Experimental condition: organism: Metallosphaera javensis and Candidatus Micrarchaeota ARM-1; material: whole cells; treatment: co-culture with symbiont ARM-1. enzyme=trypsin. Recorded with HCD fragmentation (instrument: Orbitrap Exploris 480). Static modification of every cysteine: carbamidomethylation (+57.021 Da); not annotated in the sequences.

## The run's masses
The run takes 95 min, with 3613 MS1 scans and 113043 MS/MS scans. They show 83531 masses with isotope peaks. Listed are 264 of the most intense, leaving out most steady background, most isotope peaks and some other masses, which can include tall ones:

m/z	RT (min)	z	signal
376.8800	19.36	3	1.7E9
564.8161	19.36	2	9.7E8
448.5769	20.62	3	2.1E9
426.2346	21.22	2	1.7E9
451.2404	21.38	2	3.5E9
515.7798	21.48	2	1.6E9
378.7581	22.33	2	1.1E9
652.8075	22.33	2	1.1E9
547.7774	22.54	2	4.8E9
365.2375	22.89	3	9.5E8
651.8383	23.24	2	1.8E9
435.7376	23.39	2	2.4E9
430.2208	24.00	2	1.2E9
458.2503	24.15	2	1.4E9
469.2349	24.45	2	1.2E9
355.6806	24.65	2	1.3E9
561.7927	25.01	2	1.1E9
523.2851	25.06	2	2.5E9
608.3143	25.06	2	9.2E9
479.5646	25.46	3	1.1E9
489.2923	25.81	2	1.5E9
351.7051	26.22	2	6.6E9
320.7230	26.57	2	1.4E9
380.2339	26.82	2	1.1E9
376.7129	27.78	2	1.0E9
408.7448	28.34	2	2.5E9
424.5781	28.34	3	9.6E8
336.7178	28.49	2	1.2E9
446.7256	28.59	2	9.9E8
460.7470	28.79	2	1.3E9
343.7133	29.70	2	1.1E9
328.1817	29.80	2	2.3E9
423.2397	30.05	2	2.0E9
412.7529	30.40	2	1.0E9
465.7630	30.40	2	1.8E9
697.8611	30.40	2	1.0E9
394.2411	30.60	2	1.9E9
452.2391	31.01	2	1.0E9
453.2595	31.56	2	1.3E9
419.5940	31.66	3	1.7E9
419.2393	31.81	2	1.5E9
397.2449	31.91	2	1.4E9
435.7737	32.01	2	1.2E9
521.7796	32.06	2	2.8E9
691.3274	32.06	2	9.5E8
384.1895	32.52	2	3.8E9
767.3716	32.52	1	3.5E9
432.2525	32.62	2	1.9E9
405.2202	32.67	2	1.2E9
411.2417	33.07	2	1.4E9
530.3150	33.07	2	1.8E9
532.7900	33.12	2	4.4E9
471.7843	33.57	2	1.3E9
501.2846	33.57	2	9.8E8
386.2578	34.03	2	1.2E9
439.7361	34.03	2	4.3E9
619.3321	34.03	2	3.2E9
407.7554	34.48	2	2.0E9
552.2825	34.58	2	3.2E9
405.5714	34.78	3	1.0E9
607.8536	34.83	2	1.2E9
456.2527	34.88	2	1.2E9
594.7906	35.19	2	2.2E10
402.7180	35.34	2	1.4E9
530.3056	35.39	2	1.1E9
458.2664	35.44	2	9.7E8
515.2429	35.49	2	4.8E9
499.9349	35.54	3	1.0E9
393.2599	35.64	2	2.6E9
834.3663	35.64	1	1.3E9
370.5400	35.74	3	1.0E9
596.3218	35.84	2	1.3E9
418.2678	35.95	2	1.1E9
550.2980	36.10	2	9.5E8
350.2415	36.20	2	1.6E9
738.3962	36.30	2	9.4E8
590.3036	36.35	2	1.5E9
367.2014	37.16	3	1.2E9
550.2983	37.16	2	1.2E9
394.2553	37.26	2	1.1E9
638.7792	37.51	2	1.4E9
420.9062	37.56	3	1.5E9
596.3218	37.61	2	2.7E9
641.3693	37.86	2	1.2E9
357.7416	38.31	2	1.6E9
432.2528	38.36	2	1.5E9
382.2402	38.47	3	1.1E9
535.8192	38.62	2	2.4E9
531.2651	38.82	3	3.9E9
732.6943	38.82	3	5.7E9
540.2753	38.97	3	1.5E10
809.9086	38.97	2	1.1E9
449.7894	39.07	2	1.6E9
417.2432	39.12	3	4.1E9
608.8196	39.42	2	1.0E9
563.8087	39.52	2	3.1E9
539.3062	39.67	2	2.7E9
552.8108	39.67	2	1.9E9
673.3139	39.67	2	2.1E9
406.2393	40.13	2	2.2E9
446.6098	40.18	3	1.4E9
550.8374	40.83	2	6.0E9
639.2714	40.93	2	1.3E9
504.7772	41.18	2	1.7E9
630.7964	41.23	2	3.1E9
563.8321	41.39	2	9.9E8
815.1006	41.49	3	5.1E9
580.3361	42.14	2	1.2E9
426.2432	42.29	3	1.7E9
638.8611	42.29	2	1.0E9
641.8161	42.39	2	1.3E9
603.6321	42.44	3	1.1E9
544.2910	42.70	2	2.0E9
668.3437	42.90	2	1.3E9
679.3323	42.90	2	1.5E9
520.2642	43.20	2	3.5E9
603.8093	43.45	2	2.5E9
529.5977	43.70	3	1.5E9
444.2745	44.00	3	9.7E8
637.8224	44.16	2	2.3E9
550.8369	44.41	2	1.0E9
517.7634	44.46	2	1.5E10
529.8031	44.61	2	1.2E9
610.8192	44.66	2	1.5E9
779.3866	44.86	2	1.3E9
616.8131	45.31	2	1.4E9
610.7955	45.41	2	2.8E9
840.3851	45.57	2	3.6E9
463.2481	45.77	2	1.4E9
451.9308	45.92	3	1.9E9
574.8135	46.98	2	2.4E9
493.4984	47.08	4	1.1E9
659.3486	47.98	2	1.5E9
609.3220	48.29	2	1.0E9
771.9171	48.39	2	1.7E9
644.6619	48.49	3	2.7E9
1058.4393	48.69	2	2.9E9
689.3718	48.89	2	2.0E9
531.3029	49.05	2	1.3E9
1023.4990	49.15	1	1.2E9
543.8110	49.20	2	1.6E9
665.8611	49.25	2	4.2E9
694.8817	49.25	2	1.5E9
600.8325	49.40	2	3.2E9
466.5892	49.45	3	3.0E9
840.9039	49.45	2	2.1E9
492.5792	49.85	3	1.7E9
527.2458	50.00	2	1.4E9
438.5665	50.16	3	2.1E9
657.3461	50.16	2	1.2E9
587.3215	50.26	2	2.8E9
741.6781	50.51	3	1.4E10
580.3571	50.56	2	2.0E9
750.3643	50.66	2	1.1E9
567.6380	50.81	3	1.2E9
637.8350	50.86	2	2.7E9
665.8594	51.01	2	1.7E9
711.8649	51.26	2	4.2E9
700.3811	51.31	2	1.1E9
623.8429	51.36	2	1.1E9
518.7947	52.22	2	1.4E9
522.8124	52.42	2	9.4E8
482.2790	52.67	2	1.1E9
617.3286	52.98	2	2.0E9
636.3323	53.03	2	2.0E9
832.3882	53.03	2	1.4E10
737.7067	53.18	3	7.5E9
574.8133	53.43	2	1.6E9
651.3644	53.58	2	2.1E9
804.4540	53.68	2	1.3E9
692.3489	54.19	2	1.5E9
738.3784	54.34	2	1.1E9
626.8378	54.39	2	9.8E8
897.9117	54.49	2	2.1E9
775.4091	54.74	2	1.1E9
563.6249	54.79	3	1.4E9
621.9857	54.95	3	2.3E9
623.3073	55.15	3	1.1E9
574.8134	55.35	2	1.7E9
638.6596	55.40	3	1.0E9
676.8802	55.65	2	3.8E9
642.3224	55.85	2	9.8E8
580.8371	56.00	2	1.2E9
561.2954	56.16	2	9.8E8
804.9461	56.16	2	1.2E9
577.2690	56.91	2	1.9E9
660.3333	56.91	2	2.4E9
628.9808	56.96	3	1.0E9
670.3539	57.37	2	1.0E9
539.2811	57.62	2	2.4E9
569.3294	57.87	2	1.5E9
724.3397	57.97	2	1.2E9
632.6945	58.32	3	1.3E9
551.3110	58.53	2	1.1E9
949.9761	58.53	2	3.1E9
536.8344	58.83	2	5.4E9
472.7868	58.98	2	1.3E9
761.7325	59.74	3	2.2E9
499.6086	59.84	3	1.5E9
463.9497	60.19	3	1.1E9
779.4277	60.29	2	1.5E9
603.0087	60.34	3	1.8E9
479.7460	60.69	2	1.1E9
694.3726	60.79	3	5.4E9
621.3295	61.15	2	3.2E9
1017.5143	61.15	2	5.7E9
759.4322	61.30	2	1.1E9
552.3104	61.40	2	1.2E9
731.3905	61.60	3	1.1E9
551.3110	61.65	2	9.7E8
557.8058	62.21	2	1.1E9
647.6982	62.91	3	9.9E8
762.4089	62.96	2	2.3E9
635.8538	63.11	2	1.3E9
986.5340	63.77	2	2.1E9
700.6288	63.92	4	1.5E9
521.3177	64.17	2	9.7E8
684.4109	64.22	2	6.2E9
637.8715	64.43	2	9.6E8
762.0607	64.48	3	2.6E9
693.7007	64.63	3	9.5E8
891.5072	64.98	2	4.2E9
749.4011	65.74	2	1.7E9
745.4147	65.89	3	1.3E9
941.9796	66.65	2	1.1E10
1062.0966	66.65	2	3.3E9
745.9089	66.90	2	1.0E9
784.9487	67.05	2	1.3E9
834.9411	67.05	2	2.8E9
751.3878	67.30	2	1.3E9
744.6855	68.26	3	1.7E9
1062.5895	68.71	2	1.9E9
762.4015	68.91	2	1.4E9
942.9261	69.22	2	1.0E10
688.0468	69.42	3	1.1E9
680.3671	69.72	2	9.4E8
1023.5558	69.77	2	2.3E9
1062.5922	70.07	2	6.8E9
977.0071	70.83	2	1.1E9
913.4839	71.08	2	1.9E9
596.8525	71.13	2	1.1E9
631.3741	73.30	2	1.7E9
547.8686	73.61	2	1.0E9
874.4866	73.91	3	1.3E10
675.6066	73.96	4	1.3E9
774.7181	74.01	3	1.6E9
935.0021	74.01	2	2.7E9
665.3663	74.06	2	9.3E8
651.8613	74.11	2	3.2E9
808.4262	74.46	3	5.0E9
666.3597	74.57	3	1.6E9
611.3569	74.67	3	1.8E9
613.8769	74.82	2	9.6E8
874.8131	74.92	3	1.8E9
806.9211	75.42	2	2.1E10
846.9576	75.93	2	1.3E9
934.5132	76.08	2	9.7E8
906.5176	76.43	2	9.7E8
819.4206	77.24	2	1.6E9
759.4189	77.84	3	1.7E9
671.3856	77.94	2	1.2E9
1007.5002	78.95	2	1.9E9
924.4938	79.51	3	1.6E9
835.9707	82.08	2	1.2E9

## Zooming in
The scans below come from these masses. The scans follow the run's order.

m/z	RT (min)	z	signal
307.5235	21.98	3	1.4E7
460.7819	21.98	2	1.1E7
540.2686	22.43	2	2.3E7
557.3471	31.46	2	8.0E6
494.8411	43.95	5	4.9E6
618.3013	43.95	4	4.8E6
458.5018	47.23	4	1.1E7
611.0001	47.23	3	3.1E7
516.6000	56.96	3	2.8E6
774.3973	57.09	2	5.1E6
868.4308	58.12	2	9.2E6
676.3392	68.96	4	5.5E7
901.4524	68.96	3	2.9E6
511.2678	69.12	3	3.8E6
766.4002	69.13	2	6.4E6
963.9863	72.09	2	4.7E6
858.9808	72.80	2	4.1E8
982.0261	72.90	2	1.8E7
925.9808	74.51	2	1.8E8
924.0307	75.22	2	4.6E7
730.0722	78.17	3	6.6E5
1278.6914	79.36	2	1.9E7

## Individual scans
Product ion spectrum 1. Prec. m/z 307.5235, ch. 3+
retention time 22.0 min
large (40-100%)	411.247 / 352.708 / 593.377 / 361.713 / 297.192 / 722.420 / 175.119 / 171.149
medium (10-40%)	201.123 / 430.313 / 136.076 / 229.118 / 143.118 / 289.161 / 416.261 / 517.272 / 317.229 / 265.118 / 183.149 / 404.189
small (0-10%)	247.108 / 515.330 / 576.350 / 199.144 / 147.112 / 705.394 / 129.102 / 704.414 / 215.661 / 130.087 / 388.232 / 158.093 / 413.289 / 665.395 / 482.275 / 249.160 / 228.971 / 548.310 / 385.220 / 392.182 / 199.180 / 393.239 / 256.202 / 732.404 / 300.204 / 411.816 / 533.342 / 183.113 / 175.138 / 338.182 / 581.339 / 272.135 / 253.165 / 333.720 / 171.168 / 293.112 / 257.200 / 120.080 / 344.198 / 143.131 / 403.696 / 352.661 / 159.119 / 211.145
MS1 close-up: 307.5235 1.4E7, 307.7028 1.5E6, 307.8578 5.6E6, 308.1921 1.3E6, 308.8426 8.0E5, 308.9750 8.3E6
Matched peaks:
175.12	y1
317.23	y2
159.12	y2^2
430.31	y3
215.66	y3^2
593.38	y4
297.19	y4^2
722.42	y5
361.71	y5^2
411.25	y6^2
199.14	b2
158.09	y1-17
300.20	y2-17
413.29	y3-17
576.35	y4-17
704.41	y5-18
705.39	y5-17
352.71	y5-18^2
171.15	a2
201.12	internal VE-28
229.12	internal VE
256.20	internal LK(me)
265.12	internal EY-28
293.11	internal EY
392.18	internal VEY
548.31	internal EYLK(me)
136.08	immonium Y
Ranked matches:
1) VVEYLK(me)R | 90%

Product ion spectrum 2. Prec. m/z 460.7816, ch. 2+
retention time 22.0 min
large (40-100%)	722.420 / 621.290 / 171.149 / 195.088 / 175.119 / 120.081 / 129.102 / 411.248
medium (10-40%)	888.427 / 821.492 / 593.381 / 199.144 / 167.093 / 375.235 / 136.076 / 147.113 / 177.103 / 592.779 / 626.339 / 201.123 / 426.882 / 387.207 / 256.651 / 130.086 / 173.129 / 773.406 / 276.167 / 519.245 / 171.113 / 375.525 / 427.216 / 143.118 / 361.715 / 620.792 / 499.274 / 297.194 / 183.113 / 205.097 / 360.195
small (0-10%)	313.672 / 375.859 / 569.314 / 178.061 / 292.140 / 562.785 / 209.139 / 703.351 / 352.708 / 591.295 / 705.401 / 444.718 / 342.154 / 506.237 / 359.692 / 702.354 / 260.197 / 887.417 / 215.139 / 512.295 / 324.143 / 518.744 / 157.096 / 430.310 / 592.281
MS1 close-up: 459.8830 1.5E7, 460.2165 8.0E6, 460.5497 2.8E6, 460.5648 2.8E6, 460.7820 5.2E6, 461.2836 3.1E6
Same neutral mass as scan 1, in a different charge state and at about the same time. The peaks in common include that scan's b2, y1, y3, y4, y4^2, y5, y5^2 and y6^2.
Matched peaks:
175.12	y1
430.31	y3
593.38	y4
297.19	y4^2
722.42	y5
361.72	y5^2
821.49	y6
411.25	y6^2
199.14	b2
705.40	y5-17
352.71	y5-18^2
171.15	a2
136.08	immonium Y
Ranked matches:
1) VVEYLK(me)R | 90%

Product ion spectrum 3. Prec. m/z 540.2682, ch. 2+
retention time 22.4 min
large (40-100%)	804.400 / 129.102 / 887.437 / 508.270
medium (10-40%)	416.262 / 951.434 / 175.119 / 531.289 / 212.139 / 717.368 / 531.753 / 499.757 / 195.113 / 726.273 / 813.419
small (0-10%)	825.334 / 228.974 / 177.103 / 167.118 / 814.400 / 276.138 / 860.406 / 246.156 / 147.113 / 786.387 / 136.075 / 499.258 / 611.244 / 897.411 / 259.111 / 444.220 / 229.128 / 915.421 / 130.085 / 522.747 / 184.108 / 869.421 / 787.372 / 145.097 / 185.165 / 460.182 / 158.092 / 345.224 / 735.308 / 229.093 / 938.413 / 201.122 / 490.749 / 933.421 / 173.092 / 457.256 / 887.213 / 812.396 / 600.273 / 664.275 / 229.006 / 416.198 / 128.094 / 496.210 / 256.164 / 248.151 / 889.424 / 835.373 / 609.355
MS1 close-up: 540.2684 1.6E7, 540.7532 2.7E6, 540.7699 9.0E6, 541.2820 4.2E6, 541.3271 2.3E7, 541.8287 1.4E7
Matched peaks:
175.12	y1
246.16	y2
345.22	y3
416.26	y4
531.29	y5
717.37	y6
804.40	y7
951.43	y8
276.14	b2
664.28	b5
735.31	b6
158.09	y1-17
229.13	y2-17
786.39	y7-18
787.37	y7-17
887.44	y8-64
933.42	y8-18
212.14	b2-64
259.11	b2-17
508.27	p-64^2
531.75	p-17^2
460.18	internal SWDA
Ranked matches:
1) KM(ox)SWDAVAR | 99%

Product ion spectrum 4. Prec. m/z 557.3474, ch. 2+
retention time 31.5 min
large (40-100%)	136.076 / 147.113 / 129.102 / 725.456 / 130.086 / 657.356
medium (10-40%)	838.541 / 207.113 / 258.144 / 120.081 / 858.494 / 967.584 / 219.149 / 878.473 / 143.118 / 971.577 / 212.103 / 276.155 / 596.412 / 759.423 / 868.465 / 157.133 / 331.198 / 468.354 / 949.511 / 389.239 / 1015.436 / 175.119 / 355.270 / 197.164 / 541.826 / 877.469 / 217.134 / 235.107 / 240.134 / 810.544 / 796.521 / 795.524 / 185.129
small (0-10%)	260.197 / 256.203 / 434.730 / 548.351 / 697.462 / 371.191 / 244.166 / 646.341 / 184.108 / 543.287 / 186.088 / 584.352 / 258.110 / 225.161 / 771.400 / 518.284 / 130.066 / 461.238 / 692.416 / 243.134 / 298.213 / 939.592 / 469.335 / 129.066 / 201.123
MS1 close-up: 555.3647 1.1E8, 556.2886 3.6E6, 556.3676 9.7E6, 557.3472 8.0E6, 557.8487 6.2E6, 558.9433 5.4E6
Matched peaks: no ion series assigned
Ranked matches: no reliable match

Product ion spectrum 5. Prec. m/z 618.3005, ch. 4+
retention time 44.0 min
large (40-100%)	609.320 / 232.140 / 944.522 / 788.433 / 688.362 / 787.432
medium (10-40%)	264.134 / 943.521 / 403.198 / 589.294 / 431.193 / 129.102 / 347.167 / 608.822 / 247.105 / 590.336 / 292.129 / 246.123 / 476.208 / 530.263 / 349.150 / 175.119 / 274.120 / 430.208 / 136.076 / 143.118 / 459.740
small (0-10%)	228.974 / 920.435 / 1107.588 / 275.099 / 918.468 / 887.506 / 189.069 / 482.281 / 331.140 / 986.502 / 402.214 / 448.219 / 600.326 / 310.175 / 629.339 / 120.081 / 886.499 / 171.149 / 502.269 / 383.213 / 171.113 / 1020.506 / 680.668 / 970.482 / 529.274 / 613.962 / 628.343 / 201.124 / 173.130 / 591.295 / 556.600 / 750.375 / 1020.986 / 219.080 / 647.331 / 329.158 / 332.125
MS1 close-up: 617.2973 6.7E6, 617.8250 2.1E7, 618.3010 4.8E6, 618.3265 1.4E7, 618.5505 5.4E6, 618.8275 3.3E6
Matched peaks:
175.12	y1
383.21	y3
482.28	y4
310.18	y5^2
750.38	y6
918.47	y8
459.74	y8^2
920.44	y16^2
613.96	y16^3
1020.51	y18^2
680.67	y18^3
189.07	b2
431.19	b4
403.20	a4
136.08	immonium Y
Ranked matches:
1) MGIETVAVDRYDMAPAMHVAHR | 90%

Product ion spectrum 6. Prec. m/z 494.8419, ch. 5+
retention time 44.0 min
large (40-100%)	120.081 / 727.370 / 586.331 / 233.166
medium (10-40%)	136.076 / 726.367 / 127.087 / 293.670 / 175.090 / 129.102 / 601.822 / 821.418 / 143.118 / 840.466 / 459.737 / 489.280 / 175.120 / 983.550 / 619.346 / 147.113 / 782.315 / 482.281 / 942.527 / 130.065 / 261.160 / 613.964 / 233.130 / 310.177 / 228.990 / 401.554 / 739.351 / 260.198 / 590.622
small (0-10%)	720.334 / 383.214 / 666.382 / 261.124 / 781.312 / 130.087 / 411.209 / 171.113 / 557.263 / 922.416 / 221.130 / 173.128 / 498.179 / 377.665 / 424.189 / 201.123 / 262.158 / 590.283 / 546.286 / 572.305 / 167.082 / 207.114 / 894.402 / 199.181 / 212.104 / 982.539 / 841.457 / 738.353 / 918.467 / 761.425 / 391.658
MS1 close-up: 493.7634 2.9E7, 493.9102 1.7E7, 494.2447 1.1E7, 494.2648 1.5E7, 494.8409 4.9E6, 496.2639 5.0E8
Same neutral mass as scan 5, at another charge and at about the same time. The peaks in common include scan 5's y1, y3, y4, y5^2, y8, y8^2 and y16^3.
Matched peaks:
175.12	y1
383.21	y3
482.28	y4
619.35	y5
310.18	y5^2
821.42	y7
411.21	y7^2
918.47	y8
459.74	y8^2
557.26	y14^3
590.28	y15^3
613.96	y16^3
720.33	b20^3
233.13	y4-17^2
136.08	immonium Y
590.62	y15^3 M+1
Ranked matches:
1) MGIETVAVDRYDMAPAMHVAHR | 90%
Apparently also in the isolation window: MDNHPWLPNISR (3+, m/z 493.91): y4 489.28, b4 498.18, y5 586.33, b6 781.31, y8 982.54

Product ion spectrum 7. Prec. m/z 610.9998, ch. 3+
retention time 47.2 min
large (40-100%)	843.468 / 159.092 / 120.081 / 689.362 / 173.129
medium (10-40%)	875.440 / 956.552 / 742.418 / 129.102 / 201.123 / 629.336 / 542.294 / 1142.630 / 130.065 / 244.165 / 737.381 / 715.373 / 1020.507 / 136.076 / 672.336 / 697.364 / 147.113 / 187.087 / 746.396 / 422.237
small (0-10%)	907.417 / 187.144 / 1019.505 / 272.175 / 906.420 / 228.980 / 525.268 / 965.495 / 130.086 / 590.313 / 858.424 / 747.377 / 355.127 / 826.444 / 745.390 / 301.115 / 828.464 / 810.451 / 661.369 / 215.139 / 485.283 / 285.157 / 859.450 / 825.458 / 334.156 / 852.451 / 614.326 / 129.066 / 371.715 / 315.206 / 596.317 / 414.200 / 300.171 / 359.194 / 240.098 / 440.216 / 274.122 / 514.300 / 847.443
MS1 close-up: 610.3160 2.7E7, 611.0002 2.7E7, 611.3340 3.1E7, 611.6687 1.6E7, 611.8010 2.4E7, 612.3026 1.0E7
Matched peaks:
147.11	y1
359.19	y3
629.34	y5
742.42	y6
371.72	y6^2
843.47	y7
422.24	y7^2
956.55	y8
1142.63	y9
542.29	b5
689.36	b6
875.44	b7
129.10	y1-18
130.09	y1-17
825.46	y7-18
826.44	y7-17
525.27	b5-17
672.34	b6-17
514.30	a5
661.37	a6
847.44	a7
187.14	internal IT-28
215.14	internal IT
272.18	internal WI-28
285.16	internal GNL
300.17	internal WI
301.12	internal EGN
334.16	internal FW
414.20	internal EGNL
485.28	internal TLNR
120.08	immonium F
159.09	immonium W
Ranked matches:
1) KEGNLFWITLNRPDK | 99%

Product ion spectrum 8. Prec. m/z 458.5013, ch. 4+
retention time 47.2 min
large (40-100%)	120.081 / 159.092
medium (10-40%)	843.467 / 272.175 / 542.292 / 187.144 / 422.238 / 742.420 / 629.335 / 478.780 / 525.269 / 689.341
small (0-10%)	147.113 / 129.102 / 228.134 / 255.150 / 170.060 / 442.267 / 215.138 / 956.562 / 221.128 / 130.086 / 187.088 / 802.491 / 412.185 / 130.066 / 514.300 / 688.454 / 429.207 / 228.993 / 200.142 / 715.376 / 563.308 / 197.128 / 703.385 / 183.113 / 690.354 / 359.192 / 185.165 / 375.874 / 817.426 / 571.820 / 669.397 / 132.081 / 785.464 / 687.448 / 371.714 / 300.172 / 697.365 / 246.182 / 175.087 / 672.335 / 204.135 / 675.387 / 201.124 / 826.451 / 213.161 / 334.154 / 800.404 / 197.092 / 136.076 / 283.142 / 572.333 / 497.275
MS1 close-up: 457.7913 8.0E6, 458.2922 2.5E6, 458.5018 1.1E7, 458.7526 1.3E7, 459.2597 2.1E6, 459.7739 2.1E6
The same neutral mass as scan 7, at another charge and at about the same time. The peaks in common include scan 7's b5, y1, y3, y5, y6, y6^2, y7 and y7^2.
Matched peaks:
147.11	y1
359.19	y3
629.34	y5
742.42	y6
371.71	y6^2
843.47	y7
422.24	y7^2
478.78	y8^2
571.82	y9^2
429.21	b4
542.29	b5
129.10	y1-18
130.09	y1-17
563.31	y9-17^2
412.19	b4-17
525.27	b5-17
672.34	b6-17
514.30	a5
187.14	internal IT-28
197.13	internal IT-18
215.14	internal IT
228.13	internal NL
272.18	internal WI-28
300.17	internal WI
334.15	internal FW
442.27	internal ITLN
120.08	immonium F
159.09	immonium W
Ranked matches:
1) KEGNLFWITLNRPDK | 99%

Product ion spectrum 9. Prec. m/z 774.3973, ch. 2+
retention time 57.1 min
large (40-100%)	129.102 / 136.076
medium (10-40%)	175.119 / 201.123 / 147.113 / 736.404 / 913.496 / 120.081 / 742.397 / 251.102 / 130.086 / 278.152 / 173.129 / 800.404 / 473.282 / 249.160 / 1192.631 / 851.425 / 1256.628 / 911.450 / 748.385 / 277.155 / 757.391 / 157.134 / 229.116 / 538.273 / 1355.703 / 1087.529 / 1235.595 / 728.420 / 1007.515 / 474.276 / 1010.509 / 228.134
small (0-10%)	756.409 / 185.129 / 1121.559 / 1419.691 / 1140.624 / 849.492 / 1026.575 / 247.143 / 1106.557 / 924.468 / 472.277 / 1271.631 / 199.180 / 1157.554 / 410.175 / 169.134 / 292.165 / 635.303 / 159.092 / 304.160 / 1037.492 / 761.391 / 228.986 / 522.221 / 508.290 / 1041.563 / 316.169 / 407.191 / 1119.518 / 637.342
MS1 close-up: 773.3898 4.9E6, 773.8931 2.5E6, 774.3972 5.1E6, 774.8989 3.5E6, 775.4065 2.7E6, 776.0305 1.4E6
Matched peaks:
147.11	y1
278.15	y2
538.27	y4
637.34	y5
800.40	y6
913.50	y7
1026.58	y8
1256.63	y10
1419.69	y11
292.17	b2
407.19	b3
522.22	b4
635.30	b5
748.39	b6
911.45	b7
1157.55	b9
129.10	y1-18
130.09	y1-17
474.28	y4-64
736.40	y6-64
849.49	y7-64
1192.63	y10-64
742.40	p-64^2
410.18	internal YVM(ox)
136.08	immonium Y
Ranked matches:
1) KYDDLIYVM(ox)LMK | 99%

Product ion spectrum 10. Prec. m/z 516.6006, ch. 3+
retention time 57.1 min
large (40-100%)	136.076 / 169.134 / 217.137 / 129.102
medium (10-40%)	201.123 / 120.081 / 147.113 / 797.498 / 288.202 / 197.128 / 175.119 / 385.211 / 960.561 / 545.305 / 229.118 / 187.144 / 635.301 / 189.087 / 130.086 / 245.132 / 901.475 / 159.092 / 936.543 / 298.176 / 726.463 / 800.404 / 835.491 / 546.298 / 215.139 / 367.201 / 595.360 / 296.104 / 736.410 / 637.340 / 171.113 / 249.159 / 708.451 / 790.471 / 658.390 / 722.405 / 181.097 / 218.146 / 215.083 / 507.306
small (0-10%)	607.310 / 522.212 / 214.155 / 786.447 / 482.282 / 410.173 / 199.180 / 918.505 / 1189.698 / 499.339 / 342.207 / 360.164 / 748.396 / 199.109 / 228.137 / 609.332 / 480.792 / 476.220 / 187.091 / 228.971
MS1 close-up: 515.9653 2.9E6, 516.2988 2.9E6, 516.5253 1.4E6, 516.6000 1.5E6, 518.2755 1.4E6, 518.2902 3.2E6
Matched peaks:
147.11	y1
637.34	y5
800.40	y6
522.21	b4
635.30	b5
748.40	b6
129.10	y1-18
130.09	y1-17
736.41	y6-64
607.31	a5
136.08	immonium Y
Ranked matches:
1) KYDDLIYVM(ox)LMK | 45%
2) KYDDLIYVMLM(ox)K | 40%

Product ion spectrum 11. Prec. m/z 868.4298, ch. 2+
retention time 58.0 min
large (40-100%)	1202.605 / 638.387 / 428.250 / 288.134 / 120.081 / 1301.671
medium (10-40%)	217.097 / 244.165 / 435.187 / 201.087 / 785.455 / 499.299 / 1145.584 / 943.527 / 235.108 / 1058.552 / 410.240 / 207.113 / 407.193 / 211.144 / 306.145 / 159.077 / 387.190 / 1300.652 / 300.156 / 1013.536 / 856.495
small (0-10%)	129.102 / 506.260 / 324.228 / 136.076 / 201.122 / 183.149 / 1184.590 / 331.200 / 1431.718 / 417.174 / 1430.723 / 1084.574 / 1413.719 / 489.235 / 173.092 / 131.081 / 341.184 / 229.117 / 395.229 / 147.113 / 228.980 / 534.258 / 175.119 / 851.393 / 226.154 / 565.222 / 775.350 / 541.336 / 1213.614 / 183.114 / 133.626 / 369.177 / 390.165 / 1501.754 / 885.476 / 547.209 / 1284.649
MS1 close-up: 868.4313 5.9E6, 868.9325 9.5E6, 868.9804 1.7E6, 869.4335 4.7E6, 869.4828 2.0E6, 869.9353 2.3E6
Matched peaks:
147.11	y1
244.17	y2
331.20	y3
428.25	y4
541.34	y5
638.39	y6
785.46	y7
856.50	y8
943.53	y9
1058.55	y10
1145.58	y11
1202.61	y12
1301.67	y13
1430.72	y14
1501.75	y15
235.11	b2
306.15	b3
435.19	b4
534.26	b5
129.10	y1-18
226.15	y2-18
410.24	y4-18
1184.59	y12-18
1284.65	y13-17
217.10	b2-18
288.13	b3-18
417.17	b4-18
207.11	a2
407.19	a4
506.26	a5
131.08	internal SA-28
159.08	internal SA
173.09	internal AE-28
183.15	internal PL-28
201.09	internal AE
201.12	internal EV-28
211.14	internal PL
229.12	internal EV
300.16	internal AEV
387.19	internal SAEV
395.23	internal PLPS
120.08	immonium F
1431.72	y14 M+1
Ranked matches:
1) FSAEVGSDSAFPLPSPK | 99%

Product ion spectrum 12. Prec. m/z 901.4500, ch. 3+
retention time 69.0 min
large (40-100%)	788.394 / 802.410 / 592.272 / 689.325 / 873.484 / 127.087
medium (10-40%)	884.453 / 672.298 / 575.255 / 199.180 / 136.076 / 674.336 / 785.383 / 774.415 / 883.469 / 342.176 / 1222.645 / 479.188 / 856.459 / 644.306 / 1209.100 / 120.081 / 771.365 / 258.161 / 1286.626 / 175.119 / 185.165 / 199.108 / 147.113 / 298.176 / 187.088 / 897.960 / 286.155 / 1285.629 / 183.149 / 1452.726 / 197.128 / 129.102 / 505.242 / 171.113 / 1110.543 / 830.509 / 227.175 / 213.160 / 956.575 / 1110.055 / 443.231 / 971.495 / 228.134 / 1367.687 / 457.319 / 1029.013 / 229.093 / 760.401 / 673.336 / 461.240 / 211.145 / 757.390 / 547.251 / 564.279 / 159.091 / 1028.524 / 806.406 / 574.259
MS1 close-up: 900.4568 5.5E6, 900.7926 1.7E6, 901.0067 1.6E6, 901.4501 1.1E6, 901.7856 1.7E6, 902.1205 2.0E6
Matched peaks:
175.12	y1
956.58	y8
1452.73	y12
897.96	y16^2
971.50	y17^2
1028.52	y18^2
1110.06	y19^2
1209.10	y21^2
806.41	y21^3
286.16	b2
258.16	a2
120.08	immonium F
136.08	immonium Y
159.09	immonium W
Ranked matches:
1) VWPTYNFATAVDDHEFGITHILR | 90%

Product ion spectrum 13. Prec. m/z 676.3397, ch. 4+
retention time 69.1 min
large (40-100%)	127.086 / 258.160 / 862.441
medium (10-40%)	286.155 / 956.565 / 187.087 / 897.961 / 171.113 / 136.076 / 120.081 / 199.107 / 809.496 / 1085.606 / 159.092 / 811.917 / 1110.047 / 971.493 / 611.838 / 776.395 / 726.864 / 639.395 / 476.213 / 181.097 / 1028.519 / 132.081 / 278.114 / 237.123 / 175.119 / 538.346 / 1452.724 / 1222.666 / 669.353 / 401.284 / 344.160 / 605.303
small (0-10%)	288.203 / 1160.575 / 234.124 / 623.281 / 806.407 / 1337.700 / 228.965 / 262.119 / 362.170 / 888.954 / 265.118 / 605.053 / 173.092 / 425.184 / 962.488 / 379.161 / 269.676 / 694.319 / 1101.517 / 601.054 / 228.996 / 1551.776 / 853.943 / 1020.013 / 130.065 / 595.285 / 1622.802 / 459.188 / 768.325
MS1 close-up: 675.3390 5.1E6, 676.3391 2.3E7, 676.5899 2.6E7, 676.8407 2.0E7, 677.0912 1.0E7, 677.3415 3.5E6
Same neutral mass as scan 12, at another charge and at about the same time. The peaks in common include scan 12's y1, y8, y12, y16^2, y17^2, y18^2, y19^2 and y21^3.
Matched peaks:
175.12	y1
288.20	y2
401.28	y3
538.35	y4
269.68	y4^2
639.40	y5
809.50	y7
956.57	y8
1085.61	y9
1222.67	y10
611.84	y10^2
1337.70	y11
669.35	y11^2
1452.72	y12
726.86	y12^2
1551.78	y13
776.40	y13^2
811.92	y14^2
862.44	y15^2
897.96	y16^2
971.49	y17^2
1028.52	y18^2
1110.05	y19^2
1160.58	y20^2
806.41	y21^3
605.05	y21^4
286.16	b2
888.95	y16-18^2
962.49	y17-18^2
1020.01	y18-17^2
258.16	a2
171.11	internal AV
173.09	internal AT
181.10	internal PT-18
199.11	internal PT
234.12	internal NF-28
237.12	internal TY-28
262.12	internal NF
265.12	internal TY
278.11	internal YN
344.16	internal PTY-18
362.17	internal PTY
379.16	internal TYN
425.18	internal YNF
476.21	internal PTYN
623.28	internal PTYNF
694.32	internal PTYNFA
120.08	immonium F
136.08	immonium Y
159.09	immonium W
605.30	y21^4 M+1
Ranked matches:
1) VWPTYNFATAVDDHEFGITHILR | 99%

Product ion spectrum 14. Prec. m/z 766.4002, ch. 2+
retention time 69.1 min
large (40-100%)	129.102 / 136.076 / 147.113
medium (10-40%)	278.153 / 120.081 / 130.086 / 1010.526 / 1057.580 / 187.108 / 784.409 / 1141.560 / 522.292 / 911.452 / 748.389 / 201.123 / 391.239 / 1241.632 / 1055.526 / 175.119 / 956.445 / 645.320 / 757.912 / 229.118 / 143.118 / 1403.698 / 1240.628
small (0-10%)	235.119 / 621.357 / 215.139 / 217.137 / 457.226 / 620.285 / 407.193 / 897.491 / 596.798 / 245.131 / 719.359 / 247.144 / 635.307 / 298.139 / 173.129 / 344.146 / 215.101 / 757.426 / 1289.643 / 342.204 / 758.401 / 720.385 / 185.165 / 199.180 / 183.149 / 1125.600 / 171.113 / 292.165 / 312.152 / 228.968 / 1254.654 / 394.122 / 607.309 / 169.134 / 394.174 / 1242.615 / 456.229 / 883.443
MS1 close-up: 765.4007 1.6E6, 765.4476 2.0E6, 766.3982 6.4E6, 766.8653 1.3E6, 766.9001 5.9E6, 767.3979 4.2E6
Relative to scan 9, the neutral mass is about 15.99 Da lighter. Recurring here: scan 9's b2, b3, b5, b6, b7, y1 and y2. Moved by the same mass: scan 9's b9 to 1141.56, y6 to 784.41, y7 to 897.49, y10 to 1240.63, y11 to 1403.70.
Matched peaks:
147.11	y1
278.15	y2
391.24	y3
784.41	y6
897.49	y7
1125.60	y9
1240.63	y10
1403.70	y11
292.17	b2
407.19	b3
635.31	b5
748.39	b6
911.45	b7
456.23	b7^2
1010.53	b8
1141.56	b9
1254.65	b10
129.10	y1-18
130.09	y1-17
607.31	a5
342.20	internal DLI
344.15	internal DDL
394.12	internal YDD
136.08	immonium Y
1241.63	y10 M+1
Ranked matches:
1) KYDDLIYVMLMK | 99%

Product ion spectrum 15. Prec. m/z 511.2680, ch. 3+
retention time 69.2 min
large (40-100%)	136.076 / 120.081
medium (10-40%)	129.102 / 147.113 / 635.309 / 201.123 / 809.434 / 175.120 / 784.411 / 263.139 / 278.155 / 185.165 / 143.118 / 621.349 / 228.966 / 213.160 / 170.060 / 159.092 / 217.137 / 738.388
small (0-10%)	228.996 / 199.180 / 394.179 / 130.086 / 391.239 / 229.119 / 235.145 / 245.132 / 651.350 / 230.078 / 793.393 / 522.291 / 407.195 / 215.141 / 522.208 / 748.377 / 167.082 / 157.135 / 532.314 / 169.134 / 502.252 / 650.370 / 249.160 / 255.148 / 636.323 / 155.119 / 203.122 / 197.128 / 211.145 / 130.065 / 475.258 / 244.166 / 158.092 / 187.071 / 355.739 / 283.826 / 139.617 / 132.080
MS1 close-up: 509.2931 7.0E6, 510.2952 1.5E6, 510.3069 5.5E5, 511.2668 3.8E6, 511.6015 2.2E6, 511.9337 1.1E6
The same neutral mass as scan 14, at another charge and at about the same time. The peaks in common include that scan's b3, b5, y1, y2, y3 and y6.
Matched peaks:
147.11	y1
278.16	y2
391.24	y3
621.35	y5
784.41	y6
407.20	b3
635.31	b5
129.10	y1-18
130.09	y1-17
394.18	internal YVM
136.08	immonium Y
Ranked matches:
1) KYDDLIYVMLMK | 99%

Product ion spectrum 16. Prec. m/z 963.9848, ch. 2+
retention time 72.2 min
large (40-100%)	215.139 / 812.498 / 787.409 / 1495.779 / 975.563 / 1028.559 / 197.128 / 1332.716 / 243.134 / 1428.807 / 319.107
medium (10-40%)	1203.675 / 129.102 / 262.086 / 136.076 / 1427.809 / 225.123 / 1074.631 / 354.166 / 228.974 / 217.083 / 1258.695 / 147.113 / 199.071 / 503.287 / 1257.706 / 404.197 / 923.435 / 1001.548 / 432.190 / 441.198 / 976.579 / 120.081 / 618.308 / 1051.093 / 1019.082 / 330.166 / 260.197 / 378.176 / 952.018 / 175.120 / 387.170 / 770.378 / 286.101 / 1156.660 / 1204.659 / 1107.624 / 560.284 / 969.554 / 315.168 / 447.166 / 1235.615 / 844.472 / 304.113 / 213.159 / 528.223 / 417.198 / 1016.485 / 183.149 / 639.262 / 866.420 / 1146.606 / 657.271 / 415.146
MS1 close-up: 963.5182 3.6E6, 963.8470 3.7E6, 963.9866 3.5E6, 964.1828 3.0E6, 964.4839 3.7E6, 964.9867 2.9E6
Matched peaks:
175.12	y1
812.50	y8
975.56	y9
1074.63	y10
1203.68	y11
1332.72	y12
1495.78	y13
262.09	b2
319.11	b3
432.19	b4
404.20	a4
136.08	immonium Y
Ranked matches:
1) M(ox)NGLYEEVYPLATALAR | 99%

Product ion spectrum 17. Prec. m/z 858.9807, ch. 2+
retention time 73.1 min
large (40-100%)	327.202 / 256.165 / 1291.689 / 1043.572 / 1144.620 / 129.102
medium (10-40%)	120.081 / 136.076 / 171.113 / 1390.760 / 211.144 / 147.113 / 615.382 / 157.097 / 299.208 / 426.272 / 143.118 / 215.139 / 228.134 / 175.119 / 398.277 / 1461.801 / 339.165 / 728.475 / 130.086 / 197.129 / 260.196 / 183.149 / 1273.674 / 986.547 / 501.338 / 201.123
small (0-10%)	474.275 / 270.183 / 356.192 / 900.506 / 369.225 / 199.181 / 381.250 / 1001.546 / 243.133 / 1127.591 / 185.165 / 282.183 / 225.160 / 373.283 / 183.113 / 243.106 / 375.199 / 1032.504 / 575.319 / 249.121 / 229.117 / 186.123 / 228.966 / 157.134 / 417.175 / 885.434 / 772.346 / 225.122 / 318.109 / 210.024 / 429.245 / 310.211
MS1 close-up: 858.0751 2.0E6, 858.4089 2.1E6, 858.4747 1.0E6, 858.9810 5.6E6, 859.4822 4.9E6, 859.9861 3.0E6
Matched peaks:
147.11	y1
260.20	y2
373.28	y3
501.34	y4
615.38	y5
986.55	y8
1043.57	y9
1144.62	y10
1291.69	y11
1390.76	y12
1461.80	y13
157.10	b2
256.17	b3
327.20	b4
426.27	b5
130.09	y1-17
1127.59	y10-17
1273.67	y11-18
129.10	a2
299.21	a4
398.28	a5
143.12	internal VA-28
171.11	internal VA
215.14	internal EL-28
225.12	internal EL-18
228.13	internal LN
243.13	internal EL
249.12	internal FT
270.18	internal VVA
356.19	internal LNQ
120.08	immonium F
Ranked matches:
1) GVVAVFTGEELNQIIK | 99%

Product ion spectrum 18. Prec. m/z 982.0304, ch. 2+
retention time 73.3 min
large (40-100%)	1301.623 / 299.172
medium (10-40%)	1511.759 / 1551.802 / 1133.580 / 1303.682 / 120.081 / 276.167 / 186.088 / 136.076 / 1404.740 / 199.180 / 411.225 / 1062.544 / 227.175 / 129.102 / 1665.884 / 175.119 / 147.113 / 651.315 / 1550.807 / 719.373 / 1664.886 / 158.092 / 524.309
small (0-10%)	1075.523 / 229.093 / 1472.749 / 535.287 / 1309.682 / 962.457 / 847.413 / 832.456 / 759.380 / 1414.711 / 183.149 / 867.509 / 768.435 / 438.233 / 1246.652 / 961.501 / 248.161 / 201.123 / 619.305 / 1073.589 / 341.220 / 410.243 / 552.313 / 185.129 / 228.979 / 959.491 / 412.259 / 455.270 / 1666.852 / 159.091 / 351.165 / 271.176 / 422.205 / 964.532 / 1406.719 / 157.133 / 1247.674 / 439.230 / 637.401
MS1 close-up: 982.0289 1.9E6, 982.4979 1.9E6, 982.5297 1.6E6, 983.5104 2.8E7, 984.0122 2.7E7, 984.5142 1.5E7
Matched peaks:
175.12	y1
719.37	y7
832.46	y8
961.50	y9
1062.54	y10
1133.58	y11
1246.65	y12
1303.68	y13
1404.74	y14
1551.80	y15
1664.89	y16
186.09	b2
299.17	b3
412.26	b4
158.09	a2
271.18	a3
120.08	immonium F
1665.88	y16 M+1
Ranked matches:
1) NAIIFTGIATEIGVETSAR | 99%

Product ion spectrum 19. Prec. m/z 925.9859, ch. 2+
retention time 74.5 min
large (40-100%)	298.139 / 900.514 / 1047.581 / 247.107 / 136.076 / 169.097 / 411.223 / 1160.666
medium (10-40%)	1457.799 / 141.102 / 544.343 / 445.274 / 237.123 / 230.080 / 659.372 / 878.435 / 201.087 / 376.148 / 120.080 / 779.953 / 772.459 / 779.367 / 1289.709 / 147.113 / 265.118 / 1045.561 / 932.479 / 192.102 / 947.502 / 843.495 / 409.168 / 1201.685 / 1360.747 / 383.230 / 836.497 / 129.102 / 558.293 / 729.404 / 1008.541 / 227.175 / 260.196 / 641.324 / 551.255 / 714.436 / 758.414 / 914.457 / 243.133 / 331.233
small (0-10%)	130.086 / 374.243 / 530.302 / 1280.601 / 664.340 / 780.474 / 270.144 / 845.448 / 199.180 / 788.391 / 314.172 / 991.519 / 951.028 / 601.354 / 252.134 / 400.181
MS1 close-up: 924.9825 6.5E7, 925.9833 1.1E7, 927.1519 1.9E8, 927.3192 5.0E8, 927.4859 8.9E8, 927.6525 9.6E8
Matched peaks:
147.11	y1
260.20	y2
331.23	y3
445.27	y4
544.34	y5
659.37	y6
772.46	y7
843.50	y8
900.51	y9
1047.58	y10
1160.67	y11
1289.71	y12
1360.75	y13
1457.80	y14
729.40	y14^2
265.12	b2
129.10	y1-18
130.09	y1-17
247.11	b2-18
376.15	b3-18
237.12	a2
141.10	internal PA-28
169.10	internal PA
201.09	internal AE
243.13	internal EL
298.14	internal EPA
314.17	internal AEL
400.18	internal DVNA
411.22	internal PAEL
558.29	internal PAELF
120.08	immonium F
136.08	immonium Y
Ranked matches:
1) YTEPAELFGALDVNALK | 90%

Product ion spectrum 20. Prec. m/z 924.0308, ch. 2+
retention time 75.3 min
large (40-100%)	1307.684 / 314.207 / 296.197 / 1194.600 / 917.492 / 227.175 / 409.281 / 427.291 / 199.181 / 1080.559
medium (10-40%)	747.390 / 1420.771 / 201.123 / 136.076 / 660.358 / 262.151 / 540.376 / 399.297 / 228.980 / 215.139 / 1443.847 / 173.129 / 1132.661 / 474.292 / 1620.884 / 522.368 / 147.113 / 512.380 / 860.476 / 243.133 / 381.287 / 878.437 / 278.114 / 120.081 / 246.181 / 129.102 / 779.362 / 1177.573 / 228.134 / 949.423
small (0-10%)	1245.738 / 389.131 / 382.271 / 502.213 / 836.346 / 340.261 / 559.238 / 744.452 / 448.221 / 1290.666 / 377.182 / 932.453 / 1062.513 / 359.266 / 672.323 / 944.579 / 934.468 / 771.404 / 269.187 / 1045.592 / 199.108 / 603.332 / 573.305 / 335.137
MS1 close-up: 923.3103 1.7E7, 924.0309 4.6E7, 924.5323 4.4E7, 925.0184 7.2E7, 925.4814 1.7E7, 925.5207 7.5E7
Matched peaks:
147.11	y1
246.18	y2
359.27	y3
474.29	y4
603.33	y5
660.36	y6
747.39	y7
860.48	y8
917.49	y9
1080.56	y10
1194.60	y11
1307.68	y12
1420.77	y13
1620.88	y15
227.18	b2
314.21	b3
427.29	b4
540.38	b5
129.10	y1-18
1177.57	y11-17
1290.67	y12-17
296.20	b3-18
409.28	b4-18
522.37	b5-18
199.18	a2
399.30	a4
512.38	a5
173.13	internal LS-28
201.12	internal LS
228.13	internal IN
278.11	internal NY
335.14	internal NYG
340.26	internal LII
389.13	internal SGED
448.22	internal INYG
136.08	immonium Y
Ranked matches:
1) LLSLIINYGLSGEDIVK | 99%

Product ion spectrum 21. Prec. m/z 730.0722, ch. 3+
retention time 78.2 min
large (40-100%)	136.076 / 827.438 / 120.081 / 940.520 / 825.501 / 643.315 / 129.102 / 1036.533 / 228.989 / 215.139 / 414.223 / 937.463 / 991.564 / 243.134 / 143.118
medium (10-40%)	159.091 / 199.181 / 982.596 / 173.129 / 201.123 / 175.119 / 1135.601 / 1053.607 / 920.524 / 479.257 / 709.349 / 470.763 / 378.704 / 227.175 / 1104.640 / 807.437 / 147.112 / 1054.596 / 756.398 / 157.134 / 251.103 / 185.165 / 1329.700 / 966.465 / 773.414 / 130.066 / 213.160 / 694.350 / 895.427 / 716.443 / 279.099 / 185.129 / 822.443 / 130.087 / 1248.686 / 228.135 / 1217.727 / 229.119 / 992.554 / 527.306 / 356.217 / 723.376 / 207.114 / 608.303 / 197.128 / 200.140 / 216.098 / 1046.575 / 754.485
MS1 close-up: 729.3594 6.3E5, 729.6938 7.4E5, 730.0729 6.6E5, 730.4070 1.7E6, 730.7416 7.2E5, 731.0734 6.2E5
Matched peaks:
147.11	y1
479.26	y4
608.30	y5
709.35	y6
822.44	y7
937.46	y8
1036.53	y9
1135.60	y10
1248.69	y11
643.32	b7
756.40	b8
378.70	b8^2
827.44	b9
414.22	b9^2
940.52	b10
470.76	b10^2
1053.61	b11
527.31	b11^2
129.10	y1-18
130.09	y1-17
120.08	immonium F
Ranked matches:
1) RGGSVADIAILVVDITEGFQK | 99%

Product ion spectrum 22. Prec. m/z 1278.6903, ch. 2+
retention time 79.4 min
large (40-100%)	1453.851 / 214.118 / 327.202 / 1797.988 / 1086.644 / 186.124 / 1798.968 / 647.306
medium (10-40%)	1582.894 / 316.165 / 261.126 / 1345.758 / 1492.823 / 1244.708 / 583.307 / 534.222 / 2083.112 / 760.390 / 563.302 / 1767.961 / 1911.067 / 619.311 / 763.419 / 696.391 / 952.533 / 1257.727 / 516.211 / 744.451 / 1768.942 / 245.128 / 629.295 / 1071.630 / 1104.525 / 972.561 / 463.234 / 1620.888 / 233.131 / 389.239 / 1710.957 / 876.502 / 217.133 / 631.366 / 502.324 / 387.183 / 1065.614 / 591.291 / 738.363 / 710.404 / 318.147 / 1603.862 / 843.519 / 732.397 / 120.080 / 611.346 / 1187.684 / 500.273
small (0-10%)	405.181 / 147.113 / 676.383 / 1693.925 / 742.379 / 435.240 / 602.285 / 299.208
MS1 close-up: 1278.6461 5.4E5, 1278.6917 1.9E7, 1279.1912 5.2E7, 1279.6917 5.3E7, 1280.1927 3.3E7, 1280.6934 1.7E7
Matched peaks:
147.11	y1
563.30	y5
676.38	y6
763.42	y7
876.50	y8
1086.64	y10
1187.68	y11
1244.71	y12
1345.76	y13
1492.82	y14
1620.89	y15
1767.96	y16
2083.11	y19
214.12	b2
327.20	b3
972.56	y9-17
1603.86	y15-17
186.12	a2
299.21	a3
316.17	internal PFA
463.23	internal FPFA
591.29	internal PFAFQ
738.36	internal PFAFQF
120.08	immonium F
Ranked matches:
1) NVLFPFAFQFTGTPILSISESIK | 99%

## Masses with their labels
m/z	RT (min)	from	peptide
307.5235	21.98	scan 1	VVEYLK(me)R
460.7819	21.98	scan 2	VVEYLK(me)R
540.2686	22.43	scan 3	KM(ox)SWDAVAR
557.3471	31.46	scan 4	unknown
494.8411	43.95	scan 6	MGIETVAVDRYDMAPAMHVAHR
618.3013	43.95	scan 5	MGIETVAVDRYDMAPAMHVAHR
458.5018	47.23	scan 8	KEGNLFWITLNRPDK
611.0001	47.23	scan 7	KEGNLFWITLNRPDK
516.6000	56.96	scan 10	KYDDLIYVM(ox)LMK (site uncertain)
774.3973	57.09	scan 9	KYDDLIYVM(ox)LMK
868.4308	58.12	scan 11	FSAEVGSDSAFPLPSPK
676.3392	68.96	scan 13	VWPTYNFATAVDDHEFGITHILR
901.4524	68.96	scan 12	VWPTYNFATAVDDHEFGITHILR
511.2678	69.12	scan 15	KYDDLIYVMLMK
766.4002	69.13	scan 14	KYDDLIYVMLMK
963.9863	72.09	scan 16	M(ox)NGLYEEVYPLATALAR
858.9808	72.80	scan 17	GVVAVFTGEELNQIIK
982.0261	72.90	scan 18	NAIIFTGIATEIGVETSAR
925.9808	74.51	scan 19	YTEPAELFGALDVNALK
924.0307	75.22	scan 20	LLSLIINYGLSGEDIVK
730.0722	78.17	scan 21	RGGSVADIAILVVDITEGFQK
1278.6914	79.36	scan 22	NVLFPFAFQFTGTPILSISESIK